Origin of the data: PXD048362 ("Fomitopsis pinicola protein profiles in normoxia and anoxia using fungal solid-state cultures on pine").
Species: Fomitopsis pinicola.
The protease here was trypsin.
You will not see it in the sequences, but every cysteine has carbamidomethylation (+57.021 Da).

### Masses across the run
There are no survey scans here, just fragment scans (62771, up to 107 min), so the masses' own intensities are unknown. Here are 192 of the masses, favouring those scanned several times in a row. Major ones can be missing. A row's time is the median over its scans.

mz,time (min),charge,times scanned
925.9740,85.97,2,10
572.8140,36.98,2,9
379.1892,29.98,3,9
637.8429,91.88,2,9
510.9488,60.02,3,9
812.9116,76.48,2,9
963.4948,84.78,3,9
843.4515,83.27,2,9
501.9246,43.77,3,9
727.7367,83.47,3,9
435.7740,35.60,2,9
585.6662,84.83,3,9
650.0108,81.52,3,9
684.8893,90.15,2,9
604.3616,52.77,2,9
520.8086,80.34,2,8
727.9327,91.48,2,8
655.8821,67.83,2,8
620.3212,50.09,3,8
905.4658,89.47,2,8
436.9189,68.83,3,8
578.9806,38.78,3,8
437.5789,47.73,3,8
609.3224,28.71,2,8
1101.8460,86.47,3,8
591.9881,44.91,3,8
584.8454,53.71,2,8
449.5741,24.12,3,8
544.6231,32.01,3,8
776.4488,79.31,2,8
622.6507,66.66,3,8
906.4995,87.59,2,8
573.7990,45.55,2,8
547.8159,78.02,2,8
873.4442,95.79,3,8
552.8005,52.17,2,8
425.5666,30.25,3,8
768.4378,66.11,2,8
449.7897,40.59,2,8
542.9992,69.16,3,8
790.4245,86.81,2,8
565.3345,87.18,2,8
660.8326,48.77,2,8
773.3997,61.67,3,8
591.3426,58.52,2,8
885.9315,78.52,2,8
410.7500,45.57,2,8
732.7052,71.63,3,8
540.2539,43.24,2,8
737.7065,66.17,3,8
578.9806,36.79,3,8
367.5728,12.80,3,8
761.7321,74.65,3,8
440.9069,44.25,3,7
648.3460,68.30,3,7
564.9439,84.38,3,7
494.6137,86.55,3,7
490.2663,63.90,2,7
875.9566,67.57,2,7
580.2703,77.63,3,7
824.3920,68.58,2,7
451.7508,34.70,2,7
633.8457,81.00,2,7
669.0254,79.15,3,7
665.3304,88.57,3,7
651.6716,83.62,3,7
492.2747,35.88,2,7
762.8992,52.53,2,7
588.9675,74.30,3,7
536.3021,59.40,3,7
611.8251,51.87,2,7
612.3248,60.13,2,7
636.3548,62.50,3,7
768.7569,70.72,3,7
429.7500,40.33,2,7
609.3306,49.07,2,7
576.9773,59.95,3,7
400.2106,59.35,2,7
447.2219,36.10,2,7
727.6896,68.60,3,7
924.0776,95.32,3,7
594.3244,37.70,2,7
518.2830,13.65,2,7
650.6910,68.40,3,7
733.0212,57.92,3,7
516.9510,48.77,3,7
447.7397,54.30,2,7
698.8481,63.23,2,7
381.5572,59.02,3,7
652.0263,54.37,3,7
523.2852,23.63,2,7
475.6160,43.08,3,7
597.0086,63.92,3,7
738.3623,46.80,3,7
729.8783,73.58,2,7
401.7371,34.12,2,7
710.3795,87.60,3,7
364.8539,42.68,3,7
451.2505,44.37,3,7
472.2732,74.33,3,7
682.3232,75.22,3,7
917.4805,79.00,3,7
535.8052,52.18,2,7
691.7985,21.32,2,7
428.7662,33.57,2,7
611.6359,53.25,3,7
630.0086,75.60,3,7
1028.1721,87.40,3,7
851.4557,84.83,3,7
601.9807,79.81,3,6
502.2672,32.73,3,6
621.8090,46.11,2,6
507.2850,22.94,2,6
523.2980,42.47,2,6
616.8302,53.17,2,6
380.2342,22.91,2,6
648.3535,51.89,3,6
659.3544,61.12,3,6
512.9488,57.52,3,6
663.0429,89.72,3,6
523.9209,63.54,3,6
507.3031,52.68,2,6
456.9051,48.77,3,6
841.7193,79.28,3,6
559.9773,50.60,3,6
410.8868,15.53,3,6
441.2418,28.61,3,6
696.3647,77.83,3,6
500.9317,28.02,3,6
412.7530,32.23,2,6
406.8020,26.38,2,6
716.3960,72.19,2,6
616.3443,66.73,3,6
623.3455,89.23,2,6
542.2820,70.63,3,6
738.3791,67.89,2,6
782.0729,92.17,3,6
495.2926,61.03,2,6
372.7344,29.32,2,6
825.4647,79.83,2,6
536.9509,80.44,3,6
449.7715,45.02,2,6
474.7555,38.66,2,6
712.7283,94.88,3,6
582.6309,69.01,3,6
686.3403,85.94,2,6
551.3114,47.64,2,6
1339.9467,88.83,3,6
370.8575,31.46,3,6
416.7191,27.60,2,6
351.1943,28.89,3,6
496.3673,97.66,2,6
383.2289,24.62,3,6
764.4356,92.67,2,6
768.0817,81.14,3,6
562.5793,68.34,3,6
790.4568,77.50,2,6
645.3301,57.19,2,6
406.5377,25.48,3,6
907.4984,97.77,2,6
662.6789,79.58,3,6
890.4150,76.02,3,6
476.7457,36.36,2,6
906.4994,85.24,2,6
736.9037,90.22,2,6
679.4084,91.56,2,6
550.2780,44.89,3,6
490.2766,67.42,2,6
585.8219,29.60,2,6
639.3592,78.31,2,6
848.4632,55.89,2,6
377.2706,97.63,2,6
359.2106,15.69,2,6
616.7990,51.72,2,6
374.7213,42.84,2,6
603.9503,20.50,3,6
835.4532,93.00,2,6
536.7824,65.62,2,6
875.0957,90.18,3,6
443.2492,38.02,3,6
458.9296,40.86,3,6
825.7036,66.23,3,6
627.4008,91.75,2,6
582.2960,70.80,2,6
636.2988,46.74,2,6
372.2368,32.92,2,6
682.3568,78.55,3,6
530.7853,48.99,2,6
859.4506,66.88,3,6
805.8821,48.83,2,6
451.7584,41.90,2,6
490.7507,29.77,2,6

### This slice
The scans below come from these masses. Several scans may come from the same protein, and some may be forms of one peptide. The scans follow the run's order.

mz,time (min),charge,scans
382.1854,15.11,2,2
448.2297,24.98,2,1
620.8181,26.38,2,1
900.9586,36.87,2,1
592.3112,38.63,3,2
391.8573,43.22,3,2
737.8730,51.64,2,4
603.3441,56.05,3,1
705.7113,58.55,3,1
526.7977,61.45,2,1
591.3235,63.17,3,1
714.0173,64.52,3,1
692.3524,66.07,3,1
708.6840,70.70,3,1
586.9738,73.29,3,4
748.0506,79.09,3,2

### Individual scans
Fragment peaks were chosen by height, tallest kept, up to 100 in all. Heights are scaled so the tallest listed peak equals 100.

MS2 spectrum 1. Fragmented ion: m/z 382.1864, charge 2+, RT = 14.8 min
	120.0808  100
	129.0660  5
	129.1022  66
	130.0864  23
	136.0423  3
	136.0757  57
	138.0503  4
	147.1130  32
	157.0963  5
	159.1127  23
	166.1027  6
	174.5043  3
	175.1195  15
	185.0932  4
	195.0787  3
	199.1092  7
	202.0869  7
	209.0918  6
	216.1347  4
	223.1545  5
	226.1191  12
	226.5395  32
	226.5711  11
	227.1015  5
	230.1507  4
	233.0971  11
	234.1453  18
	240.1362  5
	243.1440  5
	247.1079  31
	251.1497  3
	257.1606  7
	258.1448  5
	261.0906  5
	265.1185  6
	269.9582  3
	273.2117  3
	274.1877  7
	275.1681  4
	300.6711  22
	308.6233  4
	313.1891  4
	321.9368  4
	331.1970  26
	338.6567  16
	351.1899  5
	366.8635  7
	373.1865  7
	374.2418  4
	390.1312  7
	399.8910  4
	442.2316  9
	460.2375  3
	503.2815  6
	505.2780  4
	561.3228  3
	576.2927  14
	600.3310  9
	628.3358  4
Peptide candidates:
1) MEEVAGK (prob. 85%)
From: P-loop containing nucleoside triphosphate hydrolase protein (FOMPIDRAFT_63579, S8DNC2, Fomitopsis schrenkii)
Peaks accounted for: 129.1022 (y1-H2O); 130.0864 (y1-NH3); 147.1130 (y1); 233.0971 (a2); 243.1440 (y5-H2O^2); 257.1606 (y3-H2O); 258.1448 (y3-NH3); 261.0906 (b2); 275.1681 (y3); 373.1865 (precursor-H2O^2); 374.2418 (y4); 390.1312 (b3); 503.2815 (y5)

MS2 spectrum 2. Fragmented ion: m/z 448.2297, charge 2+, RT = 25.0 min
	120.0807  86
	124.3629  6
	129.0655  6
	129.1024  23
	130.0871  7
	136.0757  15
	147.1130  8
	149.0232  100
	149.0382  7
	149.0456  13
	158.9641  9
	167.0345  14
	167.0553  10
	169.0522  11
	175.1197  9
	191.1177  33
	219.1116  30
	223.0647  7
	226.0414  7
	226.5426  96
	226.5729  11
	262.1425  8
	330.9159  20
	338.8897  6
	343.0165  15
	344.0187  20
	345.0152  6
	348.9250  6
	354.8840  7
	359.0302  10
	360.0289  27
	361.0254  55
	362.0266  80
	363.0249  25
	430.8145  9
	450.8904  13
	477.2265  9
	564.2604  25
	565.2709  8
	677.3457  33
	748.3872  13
Peptide candidates:
1) FALSGSADK (prob. 99%)
From: Uncharacterized protein (FOMPIDRAFT_1036622, S8FHK0, Fomitopsis schrenkii)
Peaks accounted for: 120.0807 (imm. F); 129.1024 (y1-H2O); 130.0871 (y1-NH3); 147.1130 (y1); 191.1177 (a2); 219.1116 (b2); 262.1425 (y2); 477.2265 (y5); 564.2604 (y6); 677.3457 (y7); 748.3872 (y8)

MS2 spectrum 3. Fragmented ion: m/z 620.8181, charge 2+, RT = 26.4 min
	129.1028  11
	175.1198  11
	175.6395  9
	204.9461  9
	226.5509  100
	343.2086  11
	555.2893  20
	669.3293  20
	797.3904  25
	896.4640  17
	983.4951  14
Peptide candidates:
1) SGISVQNPDAPR (prob. 99%)
From: SEP-domain-containing protein (FOMPIDRAFT_1024855, S8E3H3, Fomitopsis schrenkii)
Peaks accounted for: 175.1198 (y1); 343.2086 (y3); 555.2893 (y5); 669.3293 (y6); 797.3904 (y7); 896.4640 (y8); 983.4951 (y9)

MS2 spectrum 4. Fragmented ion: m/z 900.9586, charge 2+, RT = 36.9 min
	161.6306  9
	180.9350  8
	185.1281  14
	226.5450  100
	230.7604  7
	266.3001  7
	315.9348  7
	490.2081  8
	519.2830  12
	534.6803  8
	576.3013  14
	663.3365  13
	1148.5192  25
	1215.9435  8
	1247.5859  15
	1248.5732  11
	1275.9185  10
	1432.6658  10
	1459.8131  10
Peptide candidates:
1) ALLANAVNGDAQSGPSTSK (prob. 90%)
From: Actin-like ATPase domain-containing protein (FOMPIDRAFT_1036486, S8FRN3, Fomitopsis schrenkii)
Peaks accounted for: 185.1281 (b2); 519.2830 (y5); 576.3013 (y6); 663.3365 (y7); 1148.5192 (y12); 1247.5859 (y13); 1432.6658 (y15)

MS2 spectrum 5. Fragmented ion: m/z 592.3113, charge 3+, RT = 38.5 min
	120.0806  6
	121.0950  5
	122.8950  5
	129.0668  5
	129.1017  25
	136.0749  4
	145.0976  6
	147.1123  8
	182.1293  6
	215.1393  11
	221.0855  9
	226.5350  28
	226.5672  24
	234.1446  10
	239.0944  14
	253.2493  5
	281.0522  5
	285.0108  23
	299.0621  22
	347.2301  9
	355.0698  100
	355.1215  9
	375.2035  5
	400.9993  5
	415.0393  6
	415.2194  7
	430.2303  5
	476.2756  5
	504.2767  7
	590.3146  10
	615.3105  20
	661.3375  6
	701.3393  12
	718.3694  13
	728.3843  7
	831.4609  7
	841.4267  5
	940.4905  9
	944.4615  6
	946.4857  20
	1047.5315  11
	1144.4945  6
Peptide candidates:
1) ATKEGQITDLQNEISK (prob. 99%)
From: Uncharacterized protein (DAEQUDRAFT_768233, A0A165MWC7, Daedalea quercina)
Peaks accounted for: 129.1017 (y1-H2O); 145.0976 (a2); 147.1123 (y1); 234.1446 (y2); 347.2301 (y3); 415.2194 (b8^2); 430.2303 (b4); 476.2756 (y4); 590.3146 (y5); 615.3105 (b6); 701.3393 (y6-NH3); 718.3694 (y6); 728.3843 (b7); 831.4609 (y7); 944.4615 (b9); 946.4857 (y8); 1047.5315 (y9)

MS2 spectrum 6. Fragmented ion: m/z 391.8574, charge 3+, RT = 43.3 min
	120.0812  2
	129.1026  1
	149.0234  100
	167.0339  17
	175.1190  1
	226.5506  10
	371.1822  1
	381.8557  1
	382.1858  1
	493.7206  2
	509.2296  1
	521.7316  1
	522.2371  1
Peptide candidates: not identified

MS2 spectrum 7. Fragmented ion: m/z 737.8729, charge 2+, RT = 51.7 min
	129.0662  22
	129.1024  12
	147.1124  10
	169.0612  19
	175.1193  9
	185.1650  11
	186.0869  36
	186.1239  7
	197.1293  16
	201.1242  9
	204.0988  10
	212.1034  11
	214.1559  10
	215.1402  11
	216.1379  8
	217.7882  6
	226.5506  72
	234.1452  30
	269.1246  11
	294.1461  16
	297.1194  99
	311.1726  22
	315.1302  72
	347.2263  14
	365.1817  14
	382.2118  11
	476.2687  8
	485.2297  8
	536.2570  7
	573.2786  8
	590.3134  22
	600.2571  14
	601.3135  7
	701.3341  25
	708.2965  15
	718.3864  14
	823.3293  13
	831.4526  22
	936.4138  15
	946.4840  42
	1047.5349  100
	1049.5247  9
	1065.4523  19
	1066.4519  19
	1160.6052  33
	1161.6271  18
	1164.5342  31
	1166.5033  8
Relative to scan 5, the neutral mass is about 300.18 Da lighter. The peaks in common include that scan's y2, y3, y4, y5, y6, y7, y8 and y9. Moved by the same mass: scan 5's b6 to 315.1302 (b3 here).
Peptide candidates:
1) EGQITDLQNEISK (prob. 99%)
From: Uncharacterized protein (DAEQUDRAFT_768233, A0A165MWC7, Daedalea quercina)
Peaks accounted for: 129.1024 (y1-H2O); 147.1124 (y1); 169.0612 (b2-H2O); 186.0869 (internal GQ); 197.1293 (internal IT-H2O); 201.1242 (internal IS); 215.1402 (internal IT); 216.1379 (y2-H2O); 234.1452 (y2); 297.1194 (b3-H2O); 315.1302 (b3); 347.2263 (y3); 476.2687 (y4); 573.2786 (y5-NH3); 590.3134 (y5); 701.3341 (y6-NH3); 718.3864 (y6); 831.4526 (y7); 946.4840 (y8); 1047.5349 (y9); 1160.6052 (y10)
Likely interfering peptide: NPVVELDGDEMTR (2+), giving 175.1193 (y1); 212.1034 (b2); 311.1726 (b3); 708.2965 (y6); 823.3293 (y7); 936.4138 (y8); 1065.4523 (y9)

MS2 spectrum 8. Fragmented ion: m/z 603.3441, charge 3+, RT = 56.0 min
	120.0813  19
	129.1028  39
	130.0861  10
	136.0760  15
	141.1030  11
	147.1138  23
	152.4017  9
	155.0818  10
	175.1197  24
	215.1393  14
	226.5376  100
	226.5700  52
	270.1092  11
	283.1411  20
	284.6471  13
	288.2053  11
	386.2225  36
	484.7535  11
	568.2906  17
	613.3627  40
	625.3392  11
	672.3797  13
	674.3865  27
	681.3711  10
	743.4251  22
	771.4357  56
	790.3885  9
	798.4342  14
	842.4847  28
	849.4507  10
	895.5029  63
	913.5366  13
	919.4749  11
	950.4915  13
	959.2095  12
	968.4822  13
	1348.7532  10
Peptide candidates:
1) APPHILNVAPGQPVELR (prob. 90%)
From: SEP-domain-containing protein (FOMPIDRAFT_1024855, S8E3H3, Fomitopsis schrenkii)
Peaks accounted for: 141.1030 (a2); 175.1197 (y1); 283.1411 (internal PGQ); 288.2053 (y2); 613.3627 (y5); 743.4251 (b7); 798.4342 (y7); 842.4847 (b8); 895.5029 (y8); 913.5366 (b9)

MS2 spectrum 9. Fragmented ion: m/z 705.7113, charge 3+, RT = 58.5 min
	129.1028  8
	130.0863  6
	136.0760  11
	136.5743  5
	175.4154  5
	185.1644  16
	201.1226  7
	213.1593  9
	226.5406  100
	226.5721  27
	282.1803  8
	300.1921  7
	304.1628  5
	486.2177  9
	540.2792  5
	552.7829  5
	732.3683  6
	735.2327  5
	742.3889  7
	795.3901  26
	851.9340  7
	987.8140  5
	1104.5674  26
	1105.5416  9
Peptide candidates:
1) LVSLIPSSVDPQHNEVQPR (prob. 90%)
From: Actin-like ATPase domain-containing protein (FOMPIDRAFT_1036486, S8FRN3, Fomitopsis schrenkii)
Peaks accounted for: 185.1644 (a2); 213.1593 (b2); 282.1803 (b3-H2O); 300.1921 (b3); 486.2177 (internal PSSVD); 552.7829 (y9^2); 742.3889 (y6); 795.3901 (y14^2); 851.9340 (y15^2); 1104.5674 (y9)

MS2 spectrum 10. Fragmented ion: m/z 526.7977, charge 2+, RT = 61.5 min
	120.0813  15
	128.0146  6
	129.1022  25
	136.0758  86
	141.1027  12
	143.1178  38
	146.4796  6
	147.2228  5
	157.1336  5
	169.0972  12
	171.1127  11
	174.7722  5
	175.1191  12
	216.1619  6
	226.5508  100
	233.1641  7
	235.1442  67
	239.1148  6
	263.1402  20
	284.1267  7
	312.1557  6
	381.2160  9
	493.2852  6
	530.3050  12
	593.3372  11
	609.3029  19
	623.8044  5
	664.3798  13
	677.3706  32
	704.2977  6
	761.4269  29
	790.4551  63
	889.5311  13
Peptide candidates:
1) YVLFNQLR (prob. 99%)
From: Actin-like ATPase domain-containing protein (FOMPIDRAFT_1036486, S8FRN3, Fomitopsis schrenkii)
Peaks accounted for: 120.0813 (imm. F); 136.0758 (imm. Y); 175.1191 (y1); 235.1442 (a2); 263.1402 (b2); 530.3050 (y4); 677.3706 (y5); 790.4551 (y6); 889.5311 (y7)

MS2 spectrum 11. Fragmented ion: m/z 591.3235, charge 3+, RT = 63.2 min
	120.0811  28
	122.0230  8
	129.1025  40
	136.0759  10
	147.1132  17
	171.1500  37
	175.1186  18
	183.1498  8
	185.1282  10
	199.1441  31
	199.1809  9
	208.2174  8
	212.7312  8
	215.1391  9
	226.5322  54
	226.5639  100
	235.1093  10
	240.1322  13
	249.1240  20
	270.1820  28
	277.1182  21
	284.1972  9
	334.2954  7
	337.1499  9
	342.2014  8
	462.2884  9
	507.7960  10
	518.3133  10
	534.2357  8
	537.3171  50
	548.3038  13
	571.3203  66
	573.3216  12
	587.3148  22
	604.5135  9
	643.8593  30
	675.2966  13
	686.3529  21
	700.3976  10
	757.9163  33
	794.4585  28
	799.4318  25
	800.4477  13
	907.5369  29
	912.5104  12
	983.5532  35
Peptide candidates:
1) EKDILALLESEREAR (prob. 85%)
From: Ribosomal protein S28e (DAEQUDRAFT_659748, A0A165UDW5, Daedalea quercina)
Peaks accounted for: 175.1186 (y1); 240.1322 (b2-H2O); 548.3038 (b10-NH3^2); 587.3148 (y10^2); 643.8593 (y11^2); 700.3976 (y12^2); 757.9163 (y13^2); 799.4318 (b14^2)
Likely interfering peptide: VVALIDPAIDR (2+), giving 199.1441 (b2); 270.1820 (b3); 571.3203 (y5); 686.3529 (y6); 912.5104 (y8); 983.5532 (y9)

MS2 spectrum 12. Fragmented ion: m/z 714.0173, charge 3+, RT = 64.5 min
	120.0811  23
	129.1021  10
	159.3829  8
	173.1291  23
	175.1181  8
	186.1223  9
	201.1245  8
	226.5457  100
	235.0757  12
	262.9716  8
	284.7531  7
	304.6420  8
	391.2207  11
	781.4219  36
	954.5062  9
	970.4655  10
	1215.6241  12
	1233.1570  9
Peptide candidates:
1) SM(+15.99)EYSVIVFDTAPTGHTLR (prob. 60%)
From: ArsA/GET3 Anion-transporting ATPase-like domain-containing protein (FOMPIDRAFT_1031682, S8E3V1, Fomitopsis schrenkii), if the peptide is right
Peaks accounted for: 120.0811 (imm. F); 175.1181 (y1); 186.1223 (y3-H2O^2); 235.0757 (b2); 391.2207 (y7^2); 781.4219 (y7); 1215.6241 (y11)

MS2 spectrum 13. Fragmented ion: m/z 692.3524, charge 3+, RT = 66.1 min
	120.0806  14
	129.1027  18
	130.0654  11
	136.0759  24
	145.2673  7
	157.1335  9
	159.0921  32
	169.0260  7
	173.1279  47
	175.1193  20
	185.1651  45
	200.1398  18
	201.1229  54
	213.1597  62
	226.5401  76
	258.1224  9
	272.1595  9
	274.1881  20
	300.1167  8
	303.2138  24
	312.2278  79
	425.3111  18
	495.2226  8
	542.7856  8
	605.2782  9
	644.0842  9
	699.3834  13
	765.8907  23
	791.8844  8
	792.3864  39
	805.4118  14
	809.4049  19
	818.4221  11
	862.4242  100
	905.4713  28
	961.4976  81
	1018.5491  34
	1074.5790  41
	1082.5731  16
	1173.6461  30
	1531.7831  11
Peptide candidates:
1) SLAWSPDSNVLISASEDKR (prob. 99%)
From: Uncharacterized protein (FOMPIDRAFT_1036622, S8FHK0, Fomitopsis schrenkii)
Peaks accounted for: 159.0921 (imm. W); 173.1279 (a2); 175.1193 (y1); 201.1229 (b2); 272.1595 (b3); 300.1167 (internal SPD); 303.2138 (y2); 765.8907 (y14^2); 792.3864 (y7); 809.4049 (y15^2); 905.4713 (y8); 1018.5491 (y9)

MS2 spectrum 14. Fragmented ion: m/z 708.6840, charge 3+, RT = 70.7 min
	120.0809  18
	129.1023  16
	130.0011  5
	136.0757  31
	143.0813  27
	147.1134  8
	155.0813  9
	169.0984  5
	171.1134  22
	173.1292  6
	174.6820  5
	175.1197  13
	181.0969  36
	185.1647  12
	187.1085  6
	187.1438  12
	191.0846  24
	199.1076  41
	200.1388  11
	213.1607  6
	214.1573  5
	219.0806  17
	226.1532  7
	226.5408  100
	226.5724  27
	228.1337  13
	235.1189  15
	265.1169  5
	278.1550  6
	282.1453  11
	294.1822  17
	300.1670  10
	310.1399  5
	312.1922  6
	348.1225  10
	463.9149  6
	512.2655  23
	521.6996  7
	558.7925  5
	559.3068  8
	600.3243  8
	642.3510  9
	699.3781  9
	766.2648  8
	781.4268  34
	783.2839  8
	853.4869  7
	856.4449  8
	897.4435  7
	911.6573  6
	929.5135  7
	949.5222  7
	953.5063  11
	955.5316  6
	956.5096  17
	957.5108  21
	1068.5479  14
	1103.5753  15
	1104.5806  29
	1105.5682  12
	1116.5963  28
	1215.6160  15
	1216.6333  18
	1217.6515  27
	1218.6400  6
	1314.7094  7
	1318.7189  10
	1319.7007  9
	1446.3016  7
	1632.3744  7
Peptide candidates:
1) SMEYSVIVFDTAPTGHTLR (prob. 90%)
From: ArsA/GET3 Anion-transporting ATPase-like domain-containing protein (FOMPIDRAFT_1031682, S8E3V1, Fomitopsis schrenkii)
Peaks accounted for: 120.0809 (imm. F); 136.0757 (imm. Y); 175.1197 (y1); 191.0846 (a2); 219.0806 (b2); 348.1225 (b3); 781.4268 (y7); 1068.5479 (y10); 1215.6160 (y11)

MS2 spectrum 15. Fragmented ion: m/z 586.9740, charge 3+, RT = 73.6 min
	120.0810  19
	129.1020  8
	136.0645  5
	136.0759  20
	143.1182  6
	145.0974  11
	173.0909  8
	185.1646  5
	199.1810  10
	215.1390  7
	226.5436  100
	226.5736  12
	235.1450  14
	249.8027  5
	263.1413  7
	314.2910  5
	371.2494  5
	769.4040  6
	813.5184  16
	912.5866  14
Peptide candidates: not identified

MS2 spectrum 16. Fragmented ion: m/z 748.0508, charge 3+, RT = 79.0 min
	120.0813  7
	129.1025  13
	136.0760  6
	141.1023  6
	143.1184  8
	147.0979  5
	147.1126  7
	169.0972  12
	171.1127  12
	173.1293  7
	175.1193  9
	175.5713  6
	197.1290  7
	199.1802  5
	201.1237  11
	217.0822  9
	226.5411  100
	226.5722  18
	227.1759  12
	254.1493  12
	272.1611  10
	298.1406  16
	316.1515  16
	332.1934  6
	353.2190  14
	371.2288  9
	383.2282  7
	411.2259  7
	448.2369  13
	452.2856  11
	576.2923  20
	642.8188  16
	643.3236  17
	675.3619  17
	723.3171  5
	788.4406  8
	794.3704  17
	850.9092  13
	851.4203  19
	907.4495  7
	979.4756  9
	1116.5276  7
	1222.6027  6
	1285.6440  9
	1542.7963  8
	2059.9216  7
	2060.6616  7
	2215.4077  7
Peptide candidates:
1) ESVLLISTDPAHNLSDAFGQK (prob. 99%)
From: ArsA/GET3 Anion-transporting ATPase-like domain-containing protein (FOMPIDRAFT_1031682, S8E3V1, Fomitopsis schrenkii)
Peaks accounted for: 120.0813 (imm. F); 129.1025 (y1-H2O); 147.1126 (y1); 217.0822 (b2); 298.1406 (b3-H2O); 316.1515 (b3); 332.1934 (y3); 411.2259 (b4-H2O); 642.8188 (y12^2); 643.3236 (y12^2 13C); 794.3704 (y15^2); 850.9092 (y16^2); 907.4495 (y17^2); 979.4756 (y9); 1116.5276 (y10)

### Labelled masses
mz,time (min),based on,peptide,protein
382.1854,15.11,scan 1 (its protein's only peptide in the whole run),MEEVAGK,P-loop containing nucleoside triphosphate hydrolase protein (S8DNC2) (rests on one peptide)
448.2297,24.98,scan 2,FALSGSADK,Uncharacterized protein (S8FHK0)
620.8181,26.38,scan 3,SGISVQNPDAPR,SEP-domain-containing protein (S8E3H3)
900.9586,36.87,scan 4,ALLANAVNGDAQSGPSTSK,Actin-like ATPase domain-containing protein (S8FRN3)
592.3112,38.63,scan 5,ATKEGQITDLQNEISK,Uncharacterized protein (A0A165MWC7)
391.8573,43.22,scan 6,not assigned,-
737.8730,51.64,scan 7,EGQITDLQNEISK,Uncharacterized protein (A0A165MWC7)
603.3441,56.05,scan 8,APPHILNVAPGQPVELR,SEP-domain-containing protein (S8E3H3)
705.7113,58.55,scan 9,LVSLIPSSVDPQHNEVQPR,Actin-like ATPase domain-containing protein (S8FRN3)
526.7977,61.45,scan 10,YVLFNQLR,Actin-like ATPase domain-containing protein (S8FRN3)
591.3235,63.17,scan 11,EKDILALLESEREAR,Ribosomal protein S28e (A0A165UDW5)
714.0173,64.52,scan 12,SM(+15.99)EYSVIVFDTAPTGHTLR (uncertain),"ArsA/GET3 Anion-transporting ATPase-like domain-containing protein (S8E3V1), if the peptide is right"
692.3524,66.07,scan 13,SLAWSPDSNVLISASEDKR,Uncharacterized protein (S8FHK0)
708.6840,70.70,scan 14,SMEYSVIVFDTAPTGHTLR,ArsA/GET3 Anion-transporting ATPase-like domain-containing protein (S8E3V1)
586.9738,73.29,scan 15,not assigned,-
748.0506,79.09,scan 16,ESVLLISTDPAHNLSDAFGQK,ArsA/GET3 Anion-transporting ATPase-like domain-containing protein (S8E3V1)

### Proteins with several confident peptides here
- Scans 2 and 13: 2 peptides of Uncharacterized protein (FOMPIDRAFT_1036622, S8FHK0, Fomitopsis schrenkii). These scans cover residues 206-224 and 264-272 of its 330 residues.
- Scans 3 and 8: 2 peptides of SEP-domain-containing protein (FOMPIDRAFT_1024855, S8E3H3, Fomitopsis schrenkii). These scans cover residues 86-97 and 199-215 of its 371 residues.
- Scans 4, 9 and 10: 3 peptides of Actin-like ATPase domain-containing protein (FOMPIDRAFT_1036486, S8FRN3, Fomitopsis schrenkii). These scans cover residues 44-62, 116-123 and 424-442 of its 507 residues.
- Scans 5 and 7: 2 peptides of Uncharacterized protein (DAEQUDRAFT_768233, A0A165MWC7, Daedalea quercina). These scans cover residues 276-291 of its 384 residues.
- Scans 14 and 16: 2 peptides of ArsA/GET3 Anion-transporting ATPase-like domain-containing protein (FOMPIDRAFT_1031682, S8E3V1, Fomitopsis schrenkii). These scans cover residues 48-68 and 135-153 of its 326 residues. Scan 12 may belong here too.